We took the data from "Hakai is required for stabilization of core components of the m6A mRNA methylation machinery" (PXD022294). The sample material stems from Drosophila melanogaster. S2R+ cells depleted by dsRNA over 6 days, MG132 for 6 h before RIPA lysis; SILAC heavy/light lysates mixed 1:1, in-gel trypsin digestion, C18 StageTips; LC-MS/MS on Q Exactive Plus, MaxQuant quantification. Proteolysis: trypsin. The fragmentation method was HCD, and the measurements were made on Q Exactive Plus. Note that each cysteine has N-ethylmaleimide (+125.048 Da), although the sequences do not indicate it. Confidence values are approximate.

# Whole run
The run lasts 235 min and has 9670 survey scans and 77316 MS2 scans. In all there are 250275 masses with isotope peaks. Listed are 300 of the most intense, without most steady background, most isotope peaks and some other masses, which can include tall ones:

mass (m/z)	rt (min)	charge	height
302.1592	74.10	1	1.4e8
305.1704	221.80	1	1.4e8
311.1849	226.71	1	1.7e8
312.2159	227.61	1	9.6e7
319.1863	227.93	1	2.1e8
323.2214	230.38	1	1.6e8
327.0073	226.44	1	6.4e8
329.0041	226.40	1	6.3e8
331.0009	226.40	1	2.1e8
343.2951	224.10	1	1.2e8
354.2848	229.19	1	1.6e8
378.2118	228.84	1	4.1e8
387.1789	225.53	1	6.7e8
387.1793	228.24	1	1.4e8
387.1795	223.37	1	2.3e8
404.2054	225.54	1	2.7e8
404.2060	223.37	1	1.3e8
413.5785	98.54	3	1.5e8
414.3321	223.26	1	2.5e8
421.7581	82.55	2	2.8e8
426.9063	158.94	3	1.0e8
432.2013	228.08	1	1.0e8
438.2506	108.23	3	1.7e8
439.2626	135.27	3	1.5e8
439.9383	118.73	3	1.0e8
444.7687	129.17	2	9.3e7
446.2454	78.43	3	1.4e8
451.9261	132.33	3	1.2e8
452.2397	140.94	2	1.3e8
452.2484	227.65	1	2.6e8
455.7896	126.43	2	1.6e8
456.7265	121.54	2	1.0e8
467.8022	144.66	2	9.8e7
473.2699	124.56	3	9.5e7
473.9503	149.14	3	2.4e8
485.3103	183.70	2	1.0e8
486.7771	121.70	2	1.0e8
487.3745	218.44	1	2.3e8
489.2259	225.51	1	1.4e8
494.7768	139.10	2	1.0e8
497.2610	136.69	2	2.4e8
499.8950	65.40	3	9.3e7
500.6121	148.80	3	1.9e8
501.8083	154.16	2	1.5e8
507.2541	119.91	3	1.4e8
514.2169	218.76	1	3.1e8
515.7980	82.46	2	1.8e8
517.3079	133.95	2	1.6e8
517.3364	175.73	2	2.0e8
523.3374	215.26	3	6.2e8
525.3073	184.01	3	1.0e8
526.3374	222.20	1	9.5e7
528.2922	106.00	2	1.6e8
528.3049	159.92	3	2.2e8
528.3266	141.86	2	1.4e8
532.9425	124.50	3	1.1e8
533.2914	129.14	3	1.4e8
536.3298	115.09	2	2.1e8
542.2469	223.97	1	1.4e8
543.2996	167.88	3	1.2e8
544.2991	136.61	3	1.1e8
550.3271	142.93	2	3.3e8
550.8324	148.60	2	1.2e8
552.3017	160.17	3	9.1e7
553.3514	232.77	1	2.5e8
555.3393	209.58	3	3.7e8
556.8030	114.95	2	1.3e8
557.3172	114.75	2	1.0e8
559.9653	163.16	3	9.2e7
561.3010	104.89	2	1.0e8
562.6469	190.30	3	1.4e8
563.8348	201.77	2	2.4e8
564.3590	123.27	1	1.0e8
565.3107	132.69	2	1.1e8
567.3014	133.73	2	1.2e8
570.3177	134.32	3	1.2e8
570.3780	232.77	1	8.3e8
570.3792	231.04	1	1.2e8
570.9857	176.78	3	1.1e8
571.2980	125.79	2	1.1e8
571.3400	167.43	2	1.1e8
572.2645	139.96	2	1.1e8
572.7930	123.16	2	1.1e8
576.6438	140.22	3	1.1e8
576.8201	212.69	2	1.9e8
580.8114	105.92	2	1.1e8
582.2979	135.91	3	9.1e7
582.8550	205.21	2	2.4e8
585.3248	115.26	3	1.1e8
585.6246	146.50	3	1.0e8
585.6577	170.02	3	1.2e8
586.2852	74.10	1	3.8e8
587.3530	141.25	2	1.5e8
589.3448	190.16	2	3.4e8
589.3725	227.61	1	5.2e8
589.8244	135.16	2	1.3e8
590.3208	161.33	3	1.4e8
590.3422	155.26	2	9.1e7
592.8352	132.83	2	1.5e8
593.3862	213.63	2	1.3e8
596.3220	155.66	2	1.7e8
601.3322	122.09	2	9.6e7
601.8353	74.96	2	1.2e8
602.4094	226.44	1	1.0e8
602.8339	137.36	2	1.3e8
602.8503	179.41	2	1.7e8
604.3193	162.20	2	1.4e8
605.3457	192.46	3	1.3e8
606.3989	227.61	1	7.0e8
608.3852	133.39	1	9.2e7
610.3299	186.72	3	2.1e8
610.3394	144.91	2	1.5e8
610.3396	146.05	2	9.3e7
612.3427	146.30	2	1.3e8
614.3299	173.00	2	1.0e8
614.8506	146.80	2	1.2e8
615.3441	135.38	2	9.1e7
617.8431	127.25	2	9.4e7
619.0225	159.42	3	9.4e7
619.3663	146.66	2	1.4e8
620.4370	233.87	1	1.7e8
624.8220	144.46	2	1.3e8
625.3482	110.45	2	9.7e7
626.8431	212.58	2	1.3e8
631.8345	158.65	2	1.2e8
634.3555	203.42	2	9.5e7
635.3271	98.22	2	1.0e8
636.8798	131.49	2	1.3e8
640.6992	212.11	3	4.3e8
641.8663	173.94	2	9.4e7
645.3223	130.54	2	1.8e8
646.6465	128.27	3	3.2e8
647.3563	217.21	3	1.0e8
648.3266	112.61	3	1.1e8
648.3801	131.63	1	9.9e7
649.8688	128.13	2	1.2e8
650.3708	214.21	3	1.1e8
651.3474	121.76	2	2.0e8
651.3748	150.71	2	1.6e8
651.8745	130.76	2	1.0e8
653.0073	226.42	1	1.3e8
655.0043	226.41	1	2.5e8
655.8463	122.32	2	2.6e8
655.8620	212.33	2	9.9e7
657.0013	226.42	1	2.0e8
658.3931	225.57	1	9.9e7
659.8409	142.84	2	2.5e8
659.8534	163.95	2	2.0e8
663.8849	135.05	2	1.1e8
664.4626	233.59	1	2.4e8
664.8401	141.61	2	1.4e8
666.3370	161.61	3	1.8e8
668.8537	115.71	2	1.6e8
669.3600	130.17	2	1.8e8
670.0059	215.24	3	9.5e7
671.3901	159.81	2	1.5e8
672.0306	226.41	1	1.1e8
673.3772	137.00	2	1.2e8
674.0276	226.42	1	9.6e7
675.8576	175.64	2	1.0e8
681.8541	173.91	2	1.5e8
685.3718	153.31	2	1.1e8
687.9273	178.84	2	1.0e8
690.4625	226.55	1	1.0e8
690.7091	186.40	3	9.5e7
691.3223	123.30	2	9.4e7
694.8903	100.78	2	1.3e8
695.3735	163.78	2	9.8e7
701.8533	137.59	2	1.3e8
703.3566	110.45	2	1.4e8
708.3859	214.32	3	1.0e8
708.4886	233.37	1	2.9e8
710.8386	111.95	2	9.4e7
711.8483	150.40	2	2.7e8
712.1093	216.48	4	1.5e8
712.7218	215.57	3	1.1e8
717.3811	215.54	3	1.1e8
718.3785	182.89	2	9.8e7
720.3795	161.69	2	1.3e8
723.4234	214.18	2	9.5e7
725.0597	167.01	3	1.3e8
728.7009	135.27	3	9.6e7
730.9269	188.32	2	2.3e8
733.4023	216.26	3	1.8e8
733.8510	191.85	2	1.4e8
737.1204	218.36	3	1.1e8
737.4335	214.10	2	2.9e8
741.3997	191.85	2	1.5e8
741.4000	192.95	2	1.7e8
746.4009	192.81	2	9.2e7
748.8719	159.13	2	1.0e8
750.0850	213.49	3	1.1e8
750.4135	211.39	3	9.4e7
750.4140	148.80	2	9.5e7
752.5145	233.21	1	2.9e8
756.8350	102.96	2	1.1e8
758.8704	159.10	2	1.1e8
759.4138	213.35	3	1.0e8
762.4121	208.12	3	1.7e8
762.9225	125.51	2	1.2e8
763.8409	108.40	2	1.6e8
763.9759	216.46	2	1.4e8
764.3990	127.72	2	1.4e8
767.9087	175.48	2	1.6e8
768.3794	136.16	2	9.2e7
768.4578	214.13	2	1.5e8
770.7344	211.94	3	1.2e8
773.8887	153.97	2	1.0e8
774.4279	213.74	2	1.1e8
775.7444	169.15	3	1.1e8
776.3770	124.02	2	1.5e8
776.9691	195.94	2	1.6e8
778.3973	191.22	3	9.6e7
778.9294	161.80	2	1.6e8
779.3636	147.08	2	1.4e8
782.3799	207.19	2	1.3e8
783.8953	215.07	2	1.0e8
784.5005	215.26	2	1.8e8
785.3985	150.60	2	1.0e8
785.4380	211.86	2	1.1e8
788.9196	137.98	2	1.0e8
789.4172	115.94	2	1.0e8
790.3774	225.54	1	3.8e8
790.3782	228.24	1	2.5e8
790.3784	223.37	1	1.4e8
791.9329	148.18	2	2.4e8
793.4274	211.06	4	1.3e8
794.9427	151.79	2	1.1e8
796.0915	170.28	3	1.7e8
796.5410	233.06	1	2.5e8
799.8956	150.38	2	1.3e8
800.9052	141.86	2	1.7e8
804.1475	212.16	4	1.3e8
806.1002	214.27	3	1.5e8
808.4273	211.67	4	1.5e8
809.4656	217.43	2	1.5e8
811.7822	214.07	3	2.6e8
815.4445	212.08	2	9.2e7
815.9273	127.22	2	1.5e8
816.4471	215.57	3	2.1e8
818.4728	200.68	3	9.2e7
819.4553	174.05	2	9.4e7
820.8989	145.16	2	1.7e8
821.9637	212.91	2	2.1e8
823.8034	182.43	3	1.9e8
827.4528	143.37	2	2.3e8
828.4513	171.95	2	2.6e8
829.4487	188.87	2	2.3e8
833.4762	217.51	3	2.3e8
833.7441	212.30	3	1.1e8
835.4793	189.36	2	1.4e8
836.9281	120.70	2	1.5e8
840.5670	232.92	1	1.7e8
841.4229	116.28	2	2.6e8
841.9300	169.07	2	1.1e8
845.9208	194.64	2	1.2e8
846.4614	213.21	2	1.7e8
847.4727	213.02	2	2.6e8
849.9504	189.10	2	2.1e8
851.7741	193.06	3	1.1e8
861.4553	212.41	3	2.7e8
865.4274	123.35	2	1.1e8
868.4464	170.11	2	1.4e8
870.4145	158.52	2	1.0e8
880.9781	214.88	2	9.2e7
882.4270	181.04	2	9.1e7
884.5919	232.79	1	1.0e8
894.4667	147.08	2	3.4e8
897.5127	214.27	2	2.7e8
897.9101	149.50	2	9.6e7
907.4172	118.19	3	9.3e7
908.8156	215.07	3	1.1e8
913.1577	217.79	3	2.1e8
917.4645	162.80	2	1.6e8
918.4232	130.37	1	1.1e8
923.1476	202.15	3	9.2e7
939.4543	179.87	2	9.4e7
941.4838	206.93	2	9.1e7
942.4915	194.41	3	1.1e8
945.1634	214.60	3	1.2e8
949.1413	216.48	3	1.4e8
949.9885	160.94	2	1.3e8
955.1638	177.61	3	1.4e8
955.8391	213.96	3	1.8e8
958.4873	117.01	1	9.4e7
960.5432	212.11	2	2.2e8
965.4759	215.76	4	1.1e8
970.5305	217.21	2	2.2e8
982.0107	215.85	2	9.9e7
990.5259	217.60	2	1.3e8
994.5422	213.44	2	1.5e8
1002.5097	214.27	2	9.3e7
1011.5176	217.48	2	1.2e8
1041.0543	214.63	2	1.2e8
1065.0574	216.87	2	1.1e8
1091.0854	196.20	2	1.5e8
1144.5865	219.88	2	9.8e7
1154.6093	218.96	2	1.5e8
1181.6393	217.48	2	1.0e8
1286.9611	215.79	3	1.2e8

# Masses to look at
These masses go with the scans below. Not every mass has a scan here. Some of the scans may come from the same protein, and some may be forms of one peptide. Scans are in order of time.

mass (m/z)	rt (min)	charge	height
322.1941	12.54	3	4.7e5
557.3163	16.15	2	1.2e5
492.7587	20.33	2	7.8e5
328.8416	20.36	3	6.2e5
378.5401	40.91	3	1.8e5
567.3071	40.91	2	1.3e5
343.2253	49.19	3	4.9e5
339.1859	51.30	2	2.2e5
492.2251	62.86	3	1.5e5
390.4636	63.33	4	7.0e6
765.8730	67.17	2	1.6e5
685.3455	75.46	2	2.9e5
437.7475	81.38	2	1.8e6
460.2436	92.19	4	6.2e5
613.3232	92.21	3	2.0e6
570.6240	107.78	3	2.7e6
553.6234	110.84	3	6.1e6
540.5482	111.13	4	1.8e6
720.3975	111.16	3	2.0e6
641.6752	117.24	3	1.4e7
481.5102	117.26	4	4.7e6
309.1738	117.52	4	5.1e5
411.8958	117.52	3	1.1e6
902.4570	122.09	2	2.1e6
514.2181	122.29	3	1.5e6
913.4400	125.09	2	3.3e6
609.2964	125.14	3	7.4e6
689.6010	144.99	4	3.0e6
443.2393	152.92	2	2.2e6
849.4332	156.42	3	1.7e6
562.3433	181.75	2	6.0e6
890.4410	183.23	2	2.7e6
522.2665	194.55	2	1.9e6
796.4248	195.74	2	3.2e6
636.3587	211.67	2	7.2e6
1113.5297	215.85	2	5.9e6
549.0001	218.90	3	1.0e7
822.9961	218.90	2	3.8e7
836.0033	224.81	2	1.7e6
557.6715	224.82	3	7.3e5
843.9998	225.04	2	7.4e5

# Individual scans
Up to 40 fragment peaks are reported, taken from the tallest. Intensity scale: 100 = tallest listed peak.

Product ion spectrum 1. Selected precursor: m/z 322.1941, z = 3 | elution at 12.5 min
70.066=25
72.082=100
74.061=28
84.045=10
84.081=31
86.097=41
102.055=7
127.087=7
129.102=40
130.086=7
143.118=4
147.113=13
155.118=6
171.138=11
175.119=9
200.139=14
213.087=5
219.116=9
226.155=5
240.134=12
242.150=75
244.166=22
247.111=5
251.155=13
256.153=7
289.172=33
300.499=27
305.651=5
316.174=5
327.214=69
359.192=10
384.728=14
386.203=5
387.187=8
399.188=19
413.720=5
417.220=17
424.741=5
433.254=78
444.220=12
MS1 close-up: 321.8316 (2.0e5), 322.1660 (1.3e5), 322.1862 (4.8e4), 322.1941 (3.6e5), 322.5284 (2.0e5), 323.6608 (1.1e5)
Matched peaks: 70.066 immonium P, 72.082 immonium V, 84.081 immonium K-NH3, 175.119 y1, 289.172 y7+++, 327.214 y5++, 384.728 y6++, 424.741 y7-NH3++, 433.254 y7++
Proposed sequence: VPDKRPPR (prob. 80%); alternatively something unlisted (prob. 20%)

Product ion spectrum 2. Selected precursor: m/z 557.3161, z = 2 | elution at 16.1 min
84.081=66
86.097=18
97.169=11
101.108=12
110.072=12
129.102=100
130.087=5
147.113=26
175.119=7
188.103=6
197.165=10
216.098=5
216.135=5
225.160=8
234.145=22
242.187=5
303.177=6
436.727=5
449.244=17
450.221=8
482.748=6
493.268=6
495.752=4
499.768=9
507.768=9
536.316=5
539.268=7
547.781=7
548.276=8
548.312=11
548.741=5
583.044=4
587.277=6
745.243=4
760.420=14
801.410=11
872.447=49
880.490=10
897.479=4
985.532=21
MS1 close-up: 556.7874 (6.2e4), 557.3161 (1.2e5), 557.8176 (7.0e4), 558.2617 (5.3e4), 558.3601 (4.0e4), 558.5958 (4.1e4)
Matched peaks: 84.081 immonium K-NH3, 86.097 immonium L/I, 101.108 a1, 110.072 immonium H, 129.102 y1-H2O, 130.087 y1-NH3, 147.113 y1, 216.135 y2-H2O, 225.160 b2-NH3, 234.145 y2, 242.187 b2, 436.727 y8++, 450.221 y4, 493.268 y9++, 548.312 prec-H2O++, 587.277 y5, 801.410 y7, 872.447 y8, 880.490 b8, 985.532 y9
Proposed sequence: KIATLHSESK (prob. 99%)

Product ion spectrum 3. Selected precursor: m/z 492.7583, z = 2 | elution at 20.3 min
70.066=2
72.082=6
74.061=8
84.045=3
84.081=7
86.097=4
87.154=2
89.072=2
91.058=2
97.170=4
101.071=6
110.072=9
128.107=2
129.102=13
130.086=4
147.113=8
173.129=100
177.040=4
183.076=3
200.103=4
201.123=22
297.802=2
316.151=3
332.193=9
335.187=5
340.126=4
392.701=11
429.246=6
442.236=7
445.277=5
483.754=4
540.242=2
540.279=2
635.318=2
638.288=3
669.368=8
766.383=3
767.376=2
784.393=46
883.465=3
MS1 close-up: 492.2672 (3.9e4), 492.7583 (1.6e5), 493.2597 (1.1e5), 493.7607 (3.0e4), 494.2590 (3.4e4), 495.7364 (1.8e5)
Matched peaks: 72.082 immonium V, 74.061 a1, 84.045 immonium Q-NH3, 84.081 immonium K-NH3, 86.097 immonium L/I, 101.071 immonium Q, 110.072 immonium H, 129.102 y1-H2O, 130.086 y1-NH3, 147.113 y1, 173.129 a2, 201.123 b2, 316.151 b3, 332.193 y3, 335.187 y6++, 340.126 internal DSH, 392.701 y7++, 442.236 y8++, 445.277 y4, 483.754 prec-H2O++, 540.242 b5, 635.318 b6-H2O, 669.368 y6, 766.383 y7-H2O, 767.376 y7-NH3, 784.393 y7, 883.465 y8
Proposed sequence: TVDSHLGQK (prob. 99%)

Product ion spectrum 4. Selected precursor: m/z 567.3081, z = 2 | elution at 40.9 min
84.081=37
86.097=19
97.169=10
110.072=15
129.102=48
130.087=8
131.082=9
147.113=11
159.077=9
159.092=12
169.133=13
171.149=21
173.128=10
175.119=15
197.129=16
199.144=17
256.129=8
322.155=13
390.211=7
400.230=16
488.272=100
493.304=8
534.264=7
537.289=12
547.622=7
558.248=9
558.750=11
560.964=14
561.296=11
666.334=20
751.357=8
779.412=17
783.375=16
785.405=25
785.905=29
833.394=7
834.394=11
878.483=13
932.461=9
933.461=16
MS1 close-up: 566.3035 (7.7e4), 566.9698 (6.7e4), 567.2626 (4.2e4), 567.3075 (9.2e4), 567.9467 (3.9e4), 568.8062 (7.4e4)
Matched peaks: 86.097 immonium L/I, 110.072 immonium H, 131.082 a2, 159.077 b2, 175.119 y1, 256.129 b3, 390.211 y6++, 400.230 y3, 488.272 y8++, 537.289 y4, 666.334 y5, 779.412 y6, 878.483 y7
Proposed sequence: SAPVLEHPQR (prob. 99%)

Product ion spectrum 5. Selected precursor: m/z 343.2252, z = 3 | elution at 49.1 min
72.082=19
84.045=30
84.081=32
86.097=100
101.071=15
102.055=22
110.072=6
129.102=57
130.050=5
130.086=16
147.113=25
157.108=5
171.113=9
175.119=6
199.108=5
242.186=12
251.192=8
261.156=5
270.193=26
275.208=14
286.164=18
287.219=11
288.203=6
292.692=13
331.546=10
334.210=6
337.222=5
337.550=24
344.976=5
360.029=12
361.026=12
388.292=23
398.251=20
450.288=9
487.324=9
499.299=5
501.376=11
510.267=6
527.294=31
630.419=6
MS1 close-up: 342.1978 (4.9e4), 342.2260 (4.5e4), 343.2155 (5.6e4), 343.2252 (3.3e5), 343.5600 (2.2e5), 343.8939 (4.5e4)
Matched peaks: 84.045 immonium E-H2O, 84.081 immonium K-NH3, 86.097 immonium L/I, 101.071 immonium Q, 102.055 immonium E, 129.102 y1-H2O, 130.086 y1-NH3, 147.113 y1, 242.186 internal LK, 251.192 y4++, 270.193 b2, 275.208 y2, 337.222 prec-H2O+++, 337.550 prec-NH3+++, 388.292 y3, 398.251 b3, 499.299 a4, 501.376 y4, 510.267 b4-NH3, 527.294 b4, 630.419 y5
Proposed sequence: RLQELLKK (prob. 99%)

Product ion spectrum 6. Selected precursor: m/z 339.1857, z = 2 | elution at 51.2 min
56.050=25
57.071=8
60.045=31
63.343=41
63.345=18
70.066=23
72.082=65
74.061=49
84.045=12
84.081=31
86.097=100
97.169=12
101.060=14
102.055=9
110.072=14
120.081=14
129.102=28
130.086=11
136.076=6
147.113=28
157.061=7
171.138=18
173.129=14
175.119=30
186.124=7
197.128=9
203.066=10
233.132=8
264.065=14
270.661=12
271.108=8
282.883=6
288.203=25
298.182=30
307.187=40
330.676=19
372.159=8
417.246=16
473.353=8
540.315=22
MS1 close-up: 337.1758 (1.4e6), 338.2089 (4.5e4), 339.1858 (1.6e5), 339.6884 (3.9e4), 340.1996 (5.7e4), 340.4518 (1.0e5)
Matched peaks: none
Proposed sequence: no peptide assigned

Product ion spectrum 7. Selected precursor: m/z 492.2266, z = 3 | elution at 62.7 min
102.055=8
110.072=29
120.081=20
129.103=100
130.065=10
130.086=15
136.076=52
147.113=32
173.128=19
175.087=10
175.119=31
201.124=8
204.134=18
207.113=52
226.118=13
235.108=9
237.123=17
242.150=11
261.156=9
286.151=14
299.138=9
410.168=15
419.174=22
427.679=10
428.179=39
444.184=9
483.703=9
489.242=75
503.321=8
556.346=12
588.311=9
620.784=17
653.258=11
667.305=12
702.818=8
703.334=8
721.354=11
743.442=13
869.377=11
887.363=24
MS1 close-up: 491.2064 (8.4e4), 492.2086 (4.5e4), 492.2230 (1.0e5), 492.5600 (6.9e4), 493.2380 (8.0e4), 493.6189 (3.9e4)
Matched peaks: 120.081 immonium F, 129.103 y1-H2O, 130.086 y1-NH3, 136.076 immonium Y, 147.113 y1, 204.134 y2, 207.113 a2, 235.108 b2, 444.184 b7++, 489.242 y5, 588.311 y6, 620.784 y11++, 703.334 y7, 887.363 b7
Proposed sequence: AYKFDM(+15.99)DVGNNGK (prob. 99%)

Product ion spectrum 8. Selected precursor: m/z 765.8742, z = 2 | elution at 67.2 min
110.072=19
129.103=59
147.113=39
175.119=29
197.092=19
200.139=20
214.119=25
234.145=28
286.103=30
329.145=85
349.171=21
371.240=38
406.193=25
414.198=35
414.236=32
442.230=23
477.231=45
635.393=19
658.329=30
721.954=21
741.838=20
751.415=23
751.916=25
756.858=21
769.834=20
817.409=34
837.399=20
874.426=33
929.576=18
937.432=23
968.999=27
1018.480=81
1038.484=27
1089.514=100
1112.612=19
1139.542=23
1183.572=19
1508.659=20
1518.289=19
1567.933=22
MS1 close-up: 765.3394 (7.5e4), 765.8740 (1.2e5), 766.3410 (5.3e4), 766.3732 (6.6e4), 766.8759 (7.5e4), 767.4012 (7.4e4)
Matched peaks: none
Proposed sequence: none found

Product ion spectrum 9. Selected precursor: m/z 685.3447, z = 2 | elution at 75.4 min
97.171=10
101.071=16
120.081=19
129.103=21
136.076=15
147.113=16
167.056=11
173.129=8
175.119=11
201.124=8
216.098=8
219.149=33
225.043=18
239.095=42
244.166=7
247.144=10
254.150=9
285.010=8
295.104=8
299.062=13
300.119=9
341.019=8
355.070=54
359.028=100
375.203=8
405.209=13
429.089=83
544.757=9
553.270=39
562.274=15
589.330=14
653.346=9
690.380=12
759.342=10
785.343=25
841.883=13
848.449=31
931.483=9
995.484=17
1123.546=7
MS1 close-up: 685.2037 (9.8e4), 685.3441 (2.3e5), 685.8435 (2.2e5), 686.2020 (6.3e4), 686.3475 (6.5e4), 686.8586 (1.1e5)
Matched peaks: 101.071 immonium Q, 120.081 immonium F, 175.119 y1, 219.149 a2, 247.144 b2, 375.203 b3, 405.209 y3, 553.270 y10-H2O++, 562.274 y10++, 589.330 y5, 653.346 prec-CH4SO++, 690.380 y6, 848.449 y8, 931.483 y9-CH4SO, 995.484 y9, 1123.546 y10
Proposed sequence: FVQM(+15.99)GTTAITER (prob. 99%)

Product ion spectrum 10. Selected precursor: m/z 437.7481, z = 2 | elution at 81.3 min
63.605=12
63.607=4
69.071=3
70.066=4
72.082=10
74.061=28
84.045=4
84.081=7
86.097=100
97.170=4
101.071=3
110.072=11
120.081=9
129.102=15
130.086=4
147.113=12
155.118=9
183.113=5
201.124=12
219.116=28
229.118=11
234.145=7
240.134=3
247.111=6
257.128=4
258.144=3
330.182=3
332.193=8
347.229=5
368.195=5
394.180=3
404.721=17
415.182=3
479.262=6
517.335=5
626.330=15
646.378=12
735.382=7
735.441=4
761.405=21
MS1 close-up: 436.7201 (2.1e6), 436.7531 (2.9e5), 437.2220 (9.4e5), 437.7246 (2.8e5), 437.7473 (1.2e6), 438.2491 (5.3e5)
Matched peaks: 84.045 immonium E-H2O, 84.081 immonium K-NH3, 86.097 immonium L/I, 129.102 y1-H2O, 130.086 y1-NH3, 147.113 y1, 201.124 a2, 229.118 b2, 234.145 y2, 347.229 y3, 415.182 b4, 517.335 y5, 646.378 y6, 761.405 y7
Proposed sequence: IDEGLLSK (prob. 99%)
Another precursor seems to contribute: M(+15.99)VFFGQK/2 at m/z 436.72, with 247.111 b2, 332.193 y3, 394.180 b3, 479.262 y4, 626.330 y5

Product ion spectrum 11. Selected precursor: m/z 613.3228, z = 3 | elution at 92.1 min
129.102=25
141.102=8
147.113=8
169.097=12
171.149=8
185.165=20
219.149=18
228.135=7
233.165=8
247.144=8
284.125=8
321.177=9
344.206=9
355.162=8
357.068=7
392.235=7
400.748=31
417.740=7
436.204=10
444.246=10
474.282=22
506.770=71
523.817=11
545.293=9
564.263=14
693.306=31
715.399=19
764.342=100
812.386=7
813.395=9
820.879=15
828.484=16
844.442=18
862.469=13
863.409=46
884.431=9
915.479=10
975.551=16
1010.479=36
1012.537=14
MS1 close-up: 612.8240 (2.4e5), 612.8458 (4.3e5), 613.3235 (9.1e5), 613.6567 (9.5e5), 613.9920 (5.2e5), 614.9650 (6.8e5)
Matched peaks: 129.102 y1-H2O, 147.113 y1, 219.149 internal FV-CO, 228.135 b4-H2O++, 247.144 internal FV, 321.177 y3, 436.204 y4, 564.263 y5, 693.306 y6, 715.399 b6, 764.342 y7, 828.484 b7, 863.409 y8, 975.551 b8, 1010.479 y9
Proposed sequence: KTDKEIIFVAEQDSSK (prob. 99%)

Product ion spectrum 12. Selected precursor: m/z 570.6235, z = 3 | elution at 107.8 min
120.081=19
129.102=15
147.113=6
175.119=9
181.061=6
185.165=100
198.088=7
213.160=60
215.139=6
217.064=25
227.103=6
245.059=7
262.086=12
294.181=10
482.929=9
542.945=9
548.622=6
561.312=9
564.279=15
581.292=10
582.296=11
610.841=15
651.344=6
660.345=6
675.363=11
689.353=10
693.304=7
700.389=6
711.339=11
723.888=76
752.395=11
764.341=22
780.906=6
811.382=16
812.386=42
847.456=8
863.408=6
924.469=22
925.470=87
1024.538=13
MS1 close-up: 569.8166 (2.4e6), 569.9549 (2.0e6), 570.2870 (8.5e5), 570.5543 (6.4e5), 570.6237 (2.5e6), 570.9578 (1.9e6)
Compared with scan 11, the neutral mass is about 128.10 Da lighter. Recurring here: scan 11's y1, y6, y7 and y8. Moved by the same mass: scan 11's b7 to 700.389 (b6 here), b8 to 847.456 (b7 here).
Matched peaks: 120.081 immonium F, 129.102 y1-H2O, 147.113 y1, 693.304 y6, 700.389 b6, 764.341 y7, 847.456 b7, 863.408 y8
Proposed sequence: TDKEIIFVAEQDSSK (prob. 90%)

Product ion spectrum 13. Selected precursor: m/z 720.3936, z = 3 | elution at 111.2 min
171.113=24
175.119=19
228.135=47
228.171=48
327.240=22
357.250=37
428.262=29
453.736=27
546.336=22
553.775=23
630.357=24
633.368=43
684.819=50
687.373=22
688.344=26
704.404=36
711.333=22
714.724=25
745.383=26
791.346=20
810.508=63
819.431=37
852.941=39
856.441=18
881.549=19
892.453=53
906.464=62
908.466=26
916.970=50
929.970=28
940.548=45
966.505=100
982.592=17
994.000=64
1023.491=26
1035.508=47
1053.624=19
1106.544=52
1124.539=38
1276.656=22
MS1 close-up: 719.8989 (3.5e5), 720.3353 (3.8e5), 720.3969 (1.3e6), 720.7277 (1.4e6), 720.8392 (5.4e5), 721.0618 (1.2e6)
Matched peaks: 171.113 internal GI, 228.171 b2, 327.240 b3, 453.736 y9++, 546.336 y5, 553.775 y11++, 633.368 y6, 687.373 y7-NH3, 704.404 y7, 714.724 prec-NH3+++, 819.431 y8, 852.941 y17++, 906.464 y9, 908.466 y18-NH3++, 916.970 y18++, 940.548 b9, 966.505 y19++, 1035.508 y10, 1053.624 b10, 1106.544 y11, 1276.656 y13
Proposed sequence: VKVQSLEVGIAESDASAATRK (prob. 99%)
Another precursor seems to contribute: LNNDTAPATALPLK/2 at m/z 719.90, with 228.135 b2, 357.250 y3, 810.508 y8, 881.549 y9, 982.592 y10

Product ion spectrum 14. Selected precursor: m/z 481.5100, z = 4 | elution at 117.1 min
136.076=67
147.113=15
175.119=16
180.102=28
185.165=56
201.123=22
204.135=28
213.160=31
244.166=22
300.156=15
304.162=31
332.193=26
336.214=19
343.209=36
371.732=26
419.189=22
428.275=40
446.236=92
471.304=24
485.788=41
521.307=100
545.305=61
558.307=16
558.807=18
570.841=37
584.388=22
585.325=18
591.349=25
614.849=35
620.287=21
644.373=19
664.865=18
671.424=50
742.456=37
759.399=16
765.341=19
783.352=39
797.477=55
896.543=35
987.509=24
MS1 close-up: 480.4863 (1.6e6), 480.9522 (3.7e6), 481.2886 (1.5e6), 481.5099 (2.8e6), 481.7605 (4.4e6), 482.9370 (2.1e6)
Matched peaks: 136.076 immonium Y, 175.119 y1, 201.123 internal SL, 300.156 internal ADL, 336.214 y6++, 343.209 y3, 371.732 y7++, 428.275 y8++, 471.304 y4, 485.788 y9++, 521.307 y10++, 570.841 y11++, 584.388 y5, 620.287 b6, 671.424 y6, 742.456 y7, 765.341 b7-H2O, 783.352 b7
Proposed sequence: SSDKTTYVADLASLKPAR (prob. 99%)

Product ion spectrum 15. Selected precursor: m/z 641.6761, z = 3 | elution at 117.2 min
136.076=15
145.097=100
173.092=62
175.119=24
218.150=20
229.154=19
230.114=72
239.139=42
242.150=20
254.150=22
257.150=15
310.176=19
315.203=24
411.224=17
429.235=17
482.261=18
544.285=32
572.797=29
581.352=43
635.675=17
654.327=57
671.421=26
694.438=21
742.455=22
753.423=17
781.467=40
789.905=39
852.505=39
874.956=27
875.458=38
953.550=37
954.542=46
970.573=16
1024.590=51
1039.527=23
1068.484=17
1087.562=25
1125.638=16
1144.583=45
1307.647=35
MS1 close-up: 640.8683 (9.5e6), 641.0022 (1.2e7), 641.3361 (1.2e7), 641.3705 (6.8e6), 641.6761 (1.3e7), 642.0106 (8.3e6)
The same neutral mass as scan 14, in a different charge state and at about the same time. Recurring here: that scan's y1, y6 and y7.
Matched peaks: 136.076 immonium Y, 175.119 y1, 635.675 prec-H2O+++, 671.421 y6, 742.455 y7, 753.423 y14++, 874.956 b17++, 875.458 b17++ iso1, 953.550 y9-NH3, 970.573 y9, 1024.590 y10-NH3, 1068.484 b10
Proposed sequence: SSDKTTYVADLASLKPAR (prob. 90%)

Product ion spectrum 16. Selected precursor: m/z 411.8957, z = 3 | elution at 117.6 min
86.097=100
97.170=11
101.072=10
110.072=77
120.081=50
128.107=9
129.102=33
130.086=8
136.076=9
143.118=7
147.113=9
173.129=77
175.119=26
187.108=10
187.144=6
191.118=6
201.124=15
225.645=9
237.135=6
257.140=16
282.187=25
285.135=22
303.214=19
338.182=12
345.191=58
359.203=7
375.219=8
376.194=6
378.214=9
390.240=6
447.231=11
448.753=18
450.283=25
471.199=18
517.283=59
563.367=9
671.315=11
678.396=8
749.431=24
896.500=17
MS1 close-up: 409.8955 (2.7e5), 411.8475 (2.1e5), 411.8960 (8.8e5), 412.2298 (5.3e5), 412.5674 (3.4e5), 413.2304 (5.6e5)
Matched peaks: 86.097 immonium L/I, 110.072 immonium H, 120.081 immonium F, 173.129 a2, 175.119 y1, 201.124 b2, 225.645 y3++, 237.135 internal VH, 257.140 internal HF-CO, 282.187 y4++, 285.135 internal HF, 303.214 y2, 338.182 b3, 345.191 y8+++, 375.219 y6++, 378.214 y9+++, 448.753 y7++, 450.283 y3, 471.199 internal HFAD, 517.283 y8++, 563.367 y4, 671.315 b6, 678.396 y5, 749.431 y6, 896.500 y7
Proposed sequence: TVHFADIFKR (prob. 99%)

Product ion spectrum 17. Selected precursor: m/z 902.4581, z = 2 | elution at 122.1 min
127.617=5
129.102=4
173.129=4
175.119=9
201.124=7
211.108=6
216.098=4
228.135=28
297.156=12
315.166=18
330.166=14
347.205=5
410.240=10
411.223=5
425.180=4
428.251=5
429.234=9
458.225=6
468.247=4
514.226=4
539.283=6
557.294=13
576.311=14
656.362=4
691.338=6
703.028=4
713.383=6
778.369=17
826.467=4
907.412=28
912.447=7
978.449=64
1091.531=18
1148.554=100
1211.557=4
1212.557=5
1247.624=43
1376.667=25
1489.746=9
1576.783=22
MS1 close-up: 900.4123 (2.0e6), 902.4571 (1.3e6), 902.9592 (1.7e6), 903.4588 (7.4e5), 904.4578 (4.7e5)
Matched peaks: 173.129 internal SL-CO, 175.119 y1, 201.124 internal SL, 211.108 b2-NH3, 216.098 internal QS, 228.135 b2, 297.156 b3-H2O, 315.166 b3, 330.166 internal SLE, 347.205 y3, 410.240 b4-H2O, 411.223 b4-NH3, 428.251 b4, 429.234 internal SLEV, 458.225 internal QSLE, 539.283 b5-H2O, 557.294 b5, 576.311 y6, 656.362 b6, 691.338 y7, 713.383 b7, 778.369 y8, 826.467 b8, 907.412 y9, 978.449 y10, 1091.531 y11, 1148.554 y12, 1247.624 y13, 1376.667 y14, 1489.746 y15, 1576.783 y16
Proposed sequence: VQSLEVGIAESDASAATR (prob. 99%)

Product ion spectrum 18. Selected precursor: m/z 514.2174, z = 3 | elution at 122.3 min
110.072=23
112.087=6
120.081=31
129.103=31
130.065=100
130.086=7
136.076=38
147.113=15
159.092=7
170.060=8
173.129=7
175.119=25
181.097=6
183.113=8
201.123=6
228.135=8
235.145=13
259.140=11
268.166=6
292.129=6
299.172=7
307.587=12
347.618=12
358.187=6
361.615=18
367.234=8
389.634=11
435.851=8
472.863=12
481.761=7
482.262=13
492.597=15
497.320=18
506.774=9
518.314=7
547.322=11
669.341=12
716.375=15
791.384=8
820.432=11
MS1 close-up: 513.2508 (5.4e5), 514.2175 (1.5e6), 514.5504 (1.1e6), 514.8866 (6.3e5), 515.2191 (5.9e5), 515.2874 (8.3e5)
Matched peaks: none
Proposed sequence: not identified

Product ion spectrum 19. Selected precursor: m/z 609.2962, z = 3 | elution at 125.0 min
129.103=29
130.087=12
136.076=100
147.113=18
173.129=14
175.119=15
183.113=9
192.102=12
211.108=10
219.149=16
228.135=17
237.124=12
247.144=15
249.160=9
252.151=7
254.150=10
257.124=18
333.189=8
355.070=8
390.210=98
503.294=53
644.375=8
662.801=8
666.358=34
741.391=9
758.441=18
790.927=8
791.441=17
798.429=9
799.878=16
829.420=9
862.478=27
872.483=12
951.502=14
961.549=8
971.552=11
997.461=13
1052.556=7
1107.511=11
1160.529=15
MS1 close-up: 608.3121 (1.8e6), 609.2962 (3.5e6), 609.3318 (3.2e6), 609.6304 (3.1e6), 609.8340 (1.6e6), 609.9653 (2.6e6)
Matched peaks: 136.076 immonium Y, 175.119 y1, 211.108 b2-NH3, 228.135 b2, 252.151 y5++, 333.189 y3, 390.210 y4, 503.294 y5, 666.358 y6, 799.878 y13++, 829.420 y7, 997.461 b8, 1107.511 y9, 1160.529 b9
Proposed sequence: LNSFEKDYYYIGASR (prob. 99%)

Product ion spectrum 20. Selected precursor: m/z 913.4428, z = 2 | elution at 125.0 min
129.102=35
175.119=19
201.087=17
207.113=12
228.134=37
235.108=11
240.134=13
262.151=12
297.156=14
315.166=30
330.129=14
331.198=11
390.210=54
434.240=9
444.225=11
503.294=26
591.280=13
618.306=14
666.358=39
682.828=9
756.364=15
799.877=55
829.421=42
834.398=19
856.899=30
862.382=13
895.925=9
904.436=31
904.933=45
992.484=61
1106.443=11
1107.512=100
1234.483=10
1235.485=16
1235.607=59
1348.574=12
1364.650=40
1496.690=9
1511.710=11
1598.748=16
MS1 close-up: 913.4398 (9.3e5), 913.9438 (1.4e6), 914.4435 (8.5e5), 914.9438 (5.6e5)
Same neutral mass as scan 19, at another charge and at about the same time. The peaks in common include scan 19's b2, y1, y4, y5, y6, y7, y9 and y13++.
Matched peaks: 175.119 y1, 207.113 internal SF-CO, 228.134 b2, 235.108 internal SF, 262.151 y2, 297.156 b3-H2O, 315.166 b3, 390.210 y4, 444.225 b4-H2O, 503.294 y5, 591.280 b5, 618.306 y10++, 666.358 y6, 682.828 y11++, 756.364 y12++, 799.877 y13++, 829.421 y7, 834.398 b7, 856.899 y14++, 904.436 prec-H2O++, 904.933 prec-NH3++, 992.484 y8, 1107.512 y9, 1235.607 y10, 1364.650 y11, 1511.710 y12, 1598.748 y13
Proposed sequence: LNSFEKDYYYIGASR (prob. 99%)

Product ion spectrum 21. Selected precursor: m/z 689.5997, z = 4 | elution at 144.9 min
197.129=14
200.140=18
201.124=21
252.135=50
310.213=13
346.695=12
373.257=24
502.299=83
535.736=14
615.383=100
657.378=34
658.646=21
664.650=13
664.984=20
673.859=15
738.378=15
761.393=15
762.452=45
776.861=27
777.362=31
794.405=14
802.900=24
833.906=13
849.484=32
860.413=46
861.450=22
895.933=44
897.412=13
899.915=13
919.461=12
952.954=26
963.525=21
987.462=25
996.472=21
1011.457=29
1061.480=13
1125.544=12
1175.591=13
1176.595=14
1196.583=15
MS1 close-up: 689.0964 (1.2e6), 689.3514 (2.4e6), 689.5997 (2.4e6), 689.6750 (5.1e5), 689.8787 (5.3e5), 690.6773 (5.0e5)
Matched peaks: 535.736 b9++, 664.984 b18+++, 761.393 y6, 777.362 b14++, 833.906 b15++
Proposed sequence: GVFHNERDDPLSAN(+0.98)LVNIDGQKWK selected as M+2 (prob. 30%); alternatively GVFHNERDDPLSANLVN(+0.98)IDGQKWK selected as M+2 (prob. 15%); alternatively GVFHNERDDPLSANLVNIDGQKWK selected as M+3 (prob. 10%); alternatively something unlisted (prob. 45%)

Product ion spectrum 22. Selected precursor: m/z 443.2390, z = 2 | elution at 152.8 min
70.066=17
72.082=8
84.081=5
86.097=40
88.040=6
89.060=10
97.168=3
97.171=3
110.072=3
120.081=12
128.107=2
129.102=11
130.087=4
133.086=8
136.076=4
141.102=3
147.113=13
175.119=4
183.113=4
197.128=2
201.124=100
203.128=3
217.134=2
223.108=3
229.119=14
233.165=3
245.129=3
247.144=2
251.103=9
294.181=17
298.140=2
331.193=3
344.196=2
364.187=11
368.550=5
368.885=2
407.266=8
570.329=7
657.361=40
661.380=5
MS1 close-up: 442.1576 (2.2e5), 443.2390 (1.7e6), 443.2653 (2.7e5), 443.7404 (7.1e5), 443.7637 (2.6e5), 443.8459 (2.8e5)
Matched peaks: 84.081 immonium K-NH3, 86.097 immonium L/I, 88.040 a1, 120.081 immonium F, 129.102 y1-H2O, 130.087 y1-NH3, 136.076 immonium Y, 147.113 y1, 201.124 a2, 223.108 internal SY-CO, 229.119 b2, 251.103 internal SY, 294.181 y2, 298.140 b3-H2O, 364.187 internal LSY, 407.266 y3, 570.329 y4, 657.361 y5
Proposed sequence: DLSYLFK (prob. 99%)

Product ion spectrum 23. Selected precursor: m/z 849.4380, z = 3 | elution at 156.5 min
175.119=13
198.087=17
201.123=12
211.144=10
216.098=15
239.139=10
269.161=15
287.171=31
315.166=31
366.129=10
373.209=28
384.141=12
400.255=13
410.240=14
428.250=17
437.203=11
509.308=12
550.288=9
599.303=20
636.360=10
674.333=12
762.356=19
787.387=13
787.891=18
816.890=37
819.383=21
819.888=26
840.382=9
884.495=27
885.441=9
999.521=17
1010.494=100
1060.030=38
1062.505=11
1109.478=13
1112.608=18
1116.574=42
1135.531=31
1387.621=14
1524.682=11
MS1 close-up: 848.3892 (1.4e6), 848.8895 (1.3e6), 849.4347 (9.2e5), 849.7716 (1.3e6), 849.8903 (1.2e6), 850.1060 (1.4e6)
Matched peaks: 198.087 b3-H2O, 216.098 b3, 287.171 a4, 315.166 b4, 373.209 y3, 400.255 a5, 410.240 b5-H2O, 428.250 b5, 509.308 b6-H2O, 599.303 y5, 819.383 y13++, 819.888 y13++ iso1, 1010.494 y17++, 1060.030 y18++, 1116.574 y19++, 1135.531 y9, 1387.621 y11, 1524.682 y12
Proposed sequence: GTGVIVPTLAIHHDPEFYPEPEK (prob. 99%)

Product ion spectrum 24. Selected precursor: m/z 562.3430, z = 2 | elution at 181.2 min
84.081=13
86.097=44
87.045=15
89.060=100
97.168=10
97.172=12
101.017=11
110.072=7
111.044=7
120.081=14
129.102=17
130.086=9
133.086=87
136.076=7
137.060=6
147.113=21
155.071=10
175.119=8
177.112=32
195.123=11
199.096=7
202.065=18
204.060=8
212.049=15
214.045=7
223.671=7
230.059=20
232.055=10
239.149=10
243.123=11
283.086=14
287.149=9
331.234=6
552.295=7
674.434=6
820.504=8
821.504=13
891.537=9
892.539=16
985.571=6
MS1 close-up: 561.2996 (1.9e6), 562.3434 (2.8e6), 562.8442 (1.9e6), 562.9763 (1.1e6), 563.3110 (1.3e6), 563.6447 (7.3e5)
Matched peaks: none
Proposed sequence: no peptide assigned

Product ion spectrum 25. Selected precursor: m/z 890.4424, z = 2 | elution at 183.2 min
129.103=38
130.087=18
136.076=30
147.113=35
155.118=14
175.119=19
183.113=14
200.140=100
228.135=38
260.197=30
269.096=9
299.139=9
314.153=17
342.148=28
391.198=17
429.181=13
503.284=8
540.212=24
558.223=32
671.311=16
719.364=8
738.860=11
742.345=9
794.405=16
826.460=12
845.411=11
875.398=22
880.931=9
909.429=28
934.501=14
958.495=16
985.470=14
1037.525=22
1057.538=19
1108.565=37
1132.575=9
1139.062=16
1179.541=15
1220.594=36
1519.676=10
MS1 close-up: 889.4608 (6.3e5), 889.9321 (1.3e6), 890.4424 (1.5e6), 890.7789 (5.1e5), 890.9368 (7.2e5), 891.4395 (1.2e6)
Matched peaks: 129.103 y1-H2O, 130.087 y1-NH3, 136.076 immonium Y, 147.113 y1, 200.140 internal AK, 260.197 y2, 314.153 a2, 342.148 b2, 429.181 b3, 503.284 y4, 540.212 b4-H2O, 558.223 b4, 671.311 b5, 719.364 y12++, 742.345 b6, 794.405 y6, 880.931 prec-H2O++, 909.429 y7, 985.470 b8, 1037.525 y8, 1108.565 y9, 1519.676 b12
Proposed sequence: CISEIAKDYQNELK selected as M+1 (prob. 90%)

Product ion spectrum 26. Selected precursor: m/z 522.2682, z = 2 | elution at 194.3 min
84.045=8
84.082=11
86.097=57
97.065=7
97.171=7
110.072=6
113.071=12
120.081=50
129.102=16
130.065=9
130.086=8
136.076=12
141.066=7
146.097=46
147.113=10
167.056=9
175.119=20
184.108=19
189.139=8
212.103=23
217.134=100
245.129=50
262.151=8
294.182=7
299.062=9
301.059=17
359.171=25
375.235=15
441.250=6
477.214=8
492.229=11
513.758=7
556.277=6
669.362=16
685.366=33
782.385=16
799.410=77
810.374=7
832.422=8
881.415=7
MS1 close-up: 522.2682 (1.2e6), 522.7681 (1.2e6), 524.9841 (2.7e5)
Matched peaks: 86.097 immonium L/I, 120.081 immonium F, 136.076 immonium Y, 146.097 a1, 175.119 y1, 217.134 a2, 245.129 b2, 262.151 y2, 359.171 b3, 375.235 y3, 513.758 prec-NH3++, 685.366 y5, 782.385 b6, 799.410 y6
Proposed sequence: (+26.02)-FANYFLSR (prob. 80%); alternatively something unlisted (prob. 20%)

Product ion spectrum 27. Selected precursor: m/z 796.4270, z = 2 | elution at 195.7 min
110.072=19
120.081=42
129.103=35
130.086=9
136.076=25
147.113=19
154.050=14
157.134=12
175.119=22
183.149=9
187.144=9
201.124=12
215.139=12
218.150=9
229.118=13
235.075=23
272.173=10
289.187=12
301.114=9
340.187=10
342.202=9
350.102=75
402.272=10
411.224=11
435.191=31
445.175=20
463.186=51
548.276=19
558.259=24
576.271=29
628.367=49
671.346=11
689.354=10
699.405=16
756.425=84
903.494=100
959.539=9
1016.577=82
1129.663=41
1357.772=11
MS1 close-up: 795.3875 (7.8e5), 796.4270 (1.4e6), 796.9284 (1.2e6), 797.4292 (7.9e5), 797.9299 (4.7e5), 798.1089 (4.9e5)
Matched peaks: 120.081 immonium F, 129.103 y1-H2O, 130.086 y1-NH3, 147.113 y1, 201.124 y2-NH3, 218.150 y2, 229.118 internal DL, 235.075 b2, 289.187 y3, 340.187 internal PEL, 342.202 internal DLL, 350.102 b3, 402.272 y4, 411.224 internal APEL, 435.191 a4, 445.175 b4-H2O, 463.186 b4, 548.276 a5, 558.259 b5-H2O, 576.271 b5, 628.367 y6, 671.346 b6-H2O, 689.354 b6, 699.405 y7, 756.425 y8, 903.494 y9, 1016.577 y10, 1129.663 y11, 1357.772 y13
Proposed sequence: SM(+15.99)DLLLFGAPELAAK (prob. 99%)

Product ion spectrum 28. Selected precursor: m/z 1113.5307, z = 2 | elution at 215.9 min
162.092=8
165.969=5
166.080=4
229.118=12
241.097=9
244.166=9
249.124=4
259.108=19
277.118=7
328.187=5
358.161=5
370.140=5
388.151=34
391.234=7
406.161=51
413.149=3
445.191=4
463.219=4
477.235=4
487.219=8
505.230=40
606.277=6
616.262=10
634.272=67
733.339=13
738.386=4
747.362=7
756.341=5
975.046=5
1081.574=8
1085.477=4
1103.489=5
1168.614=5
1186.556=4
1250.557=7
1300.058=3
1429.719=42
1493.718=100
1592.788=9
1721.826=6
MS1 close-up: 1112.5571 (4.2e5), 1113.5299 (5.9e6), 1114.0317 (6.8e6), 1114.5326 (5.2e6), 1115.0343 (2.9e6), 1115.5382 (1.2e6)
Matched peaks: none
Proposed sequence: not identified

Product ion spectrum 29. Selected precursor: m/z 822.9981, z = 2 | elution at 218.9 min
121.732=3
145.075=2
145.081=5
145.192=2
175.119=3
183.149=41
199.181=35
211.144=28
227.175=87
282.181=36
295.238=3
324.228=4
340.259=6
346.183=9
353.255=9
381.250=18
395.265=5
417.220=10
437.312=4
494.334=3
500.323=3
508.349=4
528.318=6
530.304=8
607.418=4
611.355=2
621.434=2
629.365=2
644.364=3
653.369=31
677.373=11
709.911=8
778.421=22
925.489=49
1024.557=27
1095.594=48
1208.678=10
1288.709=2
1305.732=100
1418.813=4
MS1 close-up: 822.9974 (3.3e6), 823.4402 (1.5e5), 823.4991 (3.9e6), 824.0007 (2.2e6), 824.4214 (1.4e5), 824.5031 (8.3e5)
Matched peaks: 175.119 y1, 183.149 internal IP-CO, 199.181 a2, 211.144 internal IP, 227.175 b2, 282.181 internal PIA, 324.228 internal LIP, 340.259 b3, 346.183 y3, 381.250 internal PIAV, 395.265 internal IPIA, 417.220 y4, 437.312 b4, 528.318 internal PIAVF, 530.304 y5, 621.434 b6, 629.365 internal PIAVFT, 644.364 y12-H2O++, 653.369 y12++, 677.373 y6, 709.911 y13++, 778.421 y7, 925.489 y8, 1024.557 y9, 1095.594 y10, 1208.678 y11, 1288.709 y12-NH3, 1305.732 y12, 1418.813 y13
Proposed sequence: LLIPIAVFTFLAGNR (prob. 99%)

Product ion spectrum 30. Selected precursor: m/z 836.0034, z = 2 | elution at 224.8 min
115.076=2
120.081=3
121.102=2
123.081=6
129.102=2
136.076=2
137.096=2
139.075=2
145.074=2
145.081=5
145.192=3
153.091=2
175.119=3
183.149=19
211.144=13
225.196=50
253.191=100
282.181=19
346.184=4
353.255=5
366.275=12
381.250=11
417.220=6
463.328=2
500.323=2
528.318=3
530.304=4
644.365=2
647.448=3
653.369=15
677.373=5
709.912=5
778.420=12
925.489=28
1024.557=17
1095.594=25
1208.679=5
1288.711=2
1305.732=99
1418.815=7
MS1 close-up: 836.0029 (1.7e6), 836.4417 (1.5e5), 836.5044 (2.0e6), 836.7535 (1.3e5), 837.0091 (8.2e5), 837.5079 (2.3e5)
Against scan 29, this peptide measures about 26.01 Da heavier. The peaks in common include that scan's y8, y9, y10, y11, y12, y12++, y13 and y13++. Moved by the same mass: scan 29's b2 to 253.191, b3 to 366.275, b4 to 463.328, b6 to 647.448.
Matched peaks: 120.081 immonium F, 175.119 y1, 183.149 internal IP-CO, 211.144 internal IP, 225.196 a2, 253.191 b2, 282.181 internal PIA, 346.184 y3, 366.275 b3, 381.250 internal PIAV, 417.220 y4, 463.328 b4, 528.318 internal PIAVF, 530.304 y5, 644.365 y12-H2O++, 647.448 b6, 653.369 y12++, 677.373 y6, 709.912 y13++, 778.420 y7, 925.489 y8, 1024.557 y9, 1095.594 y10, 1208.679 y11, 1288.711 y12-NH3, 1305.732 y12, 1418.815 y13
Proposed sequence: (+26.02)-LLIPIAVFTFLAGNR (prob. 85%); alternatively something unlisted (prob. 15%)

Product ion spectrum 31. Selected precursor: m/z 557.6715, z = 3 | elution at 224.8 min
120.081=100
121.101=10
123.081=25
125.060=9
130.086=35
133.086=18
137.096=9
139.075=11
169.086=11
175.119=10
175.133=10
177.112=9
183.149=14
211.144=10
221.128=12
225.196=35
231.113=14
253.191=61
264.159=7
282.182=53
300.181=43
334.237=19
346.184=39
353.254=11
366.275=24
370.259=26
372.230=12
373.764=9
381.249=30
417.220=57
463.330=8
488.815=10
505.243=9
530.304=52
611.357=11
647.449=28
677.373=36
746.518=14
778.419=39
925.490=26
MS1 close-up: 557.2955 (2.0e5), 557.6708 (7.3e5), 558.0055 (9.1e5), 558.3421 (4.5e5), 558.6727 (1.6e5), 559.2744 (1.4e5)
Same neutral mass as scan 30, in a different charge state and at about the same time. The peaks in common include scan 30's b6, y1, y3, y4, y5, y6, y7 and y8.
Matched peaks: 120.081 immonium F, 175.119 y1, 183.149 internal IP-CO, 211.144 internal IP, 225.196 a2, 253.191 b2, 282.182 internal PIA, 346.184 y3, 366.275 b3, 381.249 internal PIAV, 417.220 y4, 463.330 b4, 530.304 y5, 647.449 b6, 677.373 y6, 746.518 b7, 778.419 y7, 925.490 y8
Proposed sequence: (+26.02)-LLIPIAVFTFLAGNR (prob. 85%); alternatively something unlisted (prob. 15%)

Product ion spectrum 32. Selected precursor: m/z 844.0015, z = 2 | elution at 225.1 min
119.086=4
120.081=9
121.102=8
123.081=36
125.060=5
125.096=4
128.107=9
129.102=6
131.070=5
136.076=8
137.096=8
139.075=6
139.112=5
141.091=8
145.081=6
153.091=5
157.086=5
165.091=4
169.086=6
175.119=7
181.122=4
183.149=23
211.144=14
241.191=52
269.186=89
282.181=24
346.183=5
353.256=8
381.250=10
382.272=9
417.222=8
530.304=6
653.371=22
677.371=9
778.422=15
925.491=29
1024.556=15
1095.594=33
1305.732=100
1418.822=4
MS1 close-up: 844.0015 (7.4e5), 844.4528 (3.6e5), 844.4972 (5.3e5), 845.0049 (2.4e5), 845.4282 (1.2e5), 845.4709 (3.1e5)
Relative to scan 29, the neutral mass is about 42.01 Da heavier. The peaks in common include scan 29's y6, y7, y8, y9, y10, y12, y12++ and y13. Moved by the same mass: scan 29's b2 to 269.186, b3 to 382.272.
Matched peaks: 120.081 immonium F, 128.107 a1, 175.119 y1, 183.149 internal IP-CO, 211.144 internal IP, 241.191 a2, 269.186 b2, 282.181 internal PIA, 346.183 y3, 381.250 internal PIAV, 382.272 b3, 417.222 y4, 530.304 y5, 653.371 y12++, 677.371 y6, 778.422 y7, 925.491 y8, 1024.556 y9, 1095.594 y10, 1305.732 y12, 1418.822 y13
Proposed sequence: (+42.01)-LLIPIAVFTFLAGNR (prob. 80%); alternatively something unlisted (prob. 20%)

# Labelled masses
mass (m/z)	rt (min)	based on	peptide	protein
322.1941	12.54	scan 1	VPDKRPPR (uncertain)	OstDelta, if the peptide is right
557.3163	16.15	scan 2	KIATLHSESK	OstDelta
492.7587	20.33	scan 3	TVDSHLGQK	OstDelta
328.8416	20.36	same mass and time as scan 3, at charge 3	TVDSHLGQK	OstDelta
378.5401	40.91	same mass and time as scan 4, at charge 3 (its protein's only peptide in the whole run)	SAPVLEHPQR	Hira (rests on one peptide)
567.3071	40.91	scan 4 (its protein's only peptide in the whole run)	SAPVLEHPQR	Hira (rests on one peptide)
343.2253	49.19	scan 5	RLQELLKK	OstDelta
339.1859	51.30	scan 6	unassigned	-
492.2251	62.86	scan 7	AYKFDM(+15.99)DVGNNGK	OstDelta
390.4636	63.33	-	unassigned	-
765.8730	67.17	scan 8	unassigned	-
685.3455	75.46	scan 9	FVQM(+15.99)GTTAITER	Cyp6a20
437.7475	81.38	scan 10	IDEGLLSK	OstDelta
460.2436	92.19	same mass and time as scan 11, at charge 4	KTDKEIIFVAEQDSSK	OstDelta
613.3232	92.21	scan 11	KTDKEIIFVAEQDSSK	OstDelta
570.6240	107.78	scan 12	TDKEIIFVAEQDSSK	OstDelta
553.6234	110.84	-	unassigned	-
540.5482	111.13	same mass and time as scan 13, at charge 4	VKVQSLEVGIAESDASAATRK	OstDelta
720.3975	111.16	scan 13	VKVQSLEVGIAESDASAATRK	OstDelta
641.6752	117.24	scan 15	SSDKTTYVADLASLKPAR	OstDelta
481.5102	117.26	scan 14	SSDKTTYVADLASLKPAR	OstDelta
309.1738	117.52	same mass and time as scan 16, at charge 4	TVHFADIFKR	Cyp6a20
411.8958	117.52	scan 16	TVHFADIFKR	Cyp6a20
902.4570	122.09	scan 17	VQSLEVGIAESDASAATR	OstDelta
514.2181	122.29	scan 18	unassigned	-
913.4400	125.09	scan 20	LNSFEKDYYYIGASR	OstDelta
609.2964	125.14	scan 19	LNSFEKDYYYIGASR	OstDelta
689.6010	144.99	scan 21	GVFHNERDDPLSAN(+0.98)LVNIDGQKWK selected as M+2 (only a guess)	Cyp6a20, if the peptide is right
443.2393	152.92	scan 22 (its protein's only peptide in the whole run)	DLSYLFK	Mpi (rests on one peptide)
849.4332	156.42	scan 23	GTGVIVPTLAIHHDPEFYPEPEK	Cyp6a20
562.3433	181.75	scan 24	unassigned	-
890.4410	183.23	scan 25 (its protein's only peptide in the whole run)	CISEIAKDYQNELK selected as M+1	Mpi (rests on one peptide)
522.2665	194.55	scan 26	(+26.02)-FANYFLSR (uncertain)	OstDelta, if the peptide is right
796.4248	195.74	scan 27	SM(+15.99)DLLLFGAPELAAK	Cyp6a20
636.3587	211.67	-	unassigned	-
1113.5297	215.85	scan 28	unassigned	-
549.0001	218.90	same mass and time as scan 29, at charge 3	LLIPIAVFTFLAGNR	OstDelta
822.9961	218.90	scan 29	LLIPIAVFTFLAGNR	OstDelta
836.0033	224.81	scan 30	(+26.02)-LLIPIAVFTFLAGNR	OstDelta
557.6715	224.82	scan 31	(+26.02)-LLIPIAVFTFLAGNR	OstDelta
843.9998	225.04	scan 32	(+42.01)-LLIPIAVFTFLAGNR (uncertain)	OstDelta, if the peptide is right

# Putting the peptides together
- Scans 2, 3, 5, 7, 10, 11, 12, 13, 14, 15, 17, 19, 20, 29, 30 and 31: 12 peptides of Dolichyl-diphosphooligosaccharide--protein glycosyltransferase subunit 2 (OstDelta, Q7K110). These scans cover residues 23-31, 73-97, 105-112, 152-159, 333-350, 375-395, 444-472 and 604-618 of its 634 residues. Scans 1, 26 and 32 may belong here too.
- Scans 9, 16, 23 and 27: 4 peptides of Probable cytochrome P450 6a20 (Cyp6a20, Q9V773). These scans cover residues 49-58, 205-216, 221-235 and 394-416 of its 501 residues. Scan 21 may belong here too.
- Scans 22 and 25: 2 peptides of mannose-6-phosphate isomerase (Mpi, Q9VH77). These scans cover residues 69-75 and 182-195 of its 396 residues.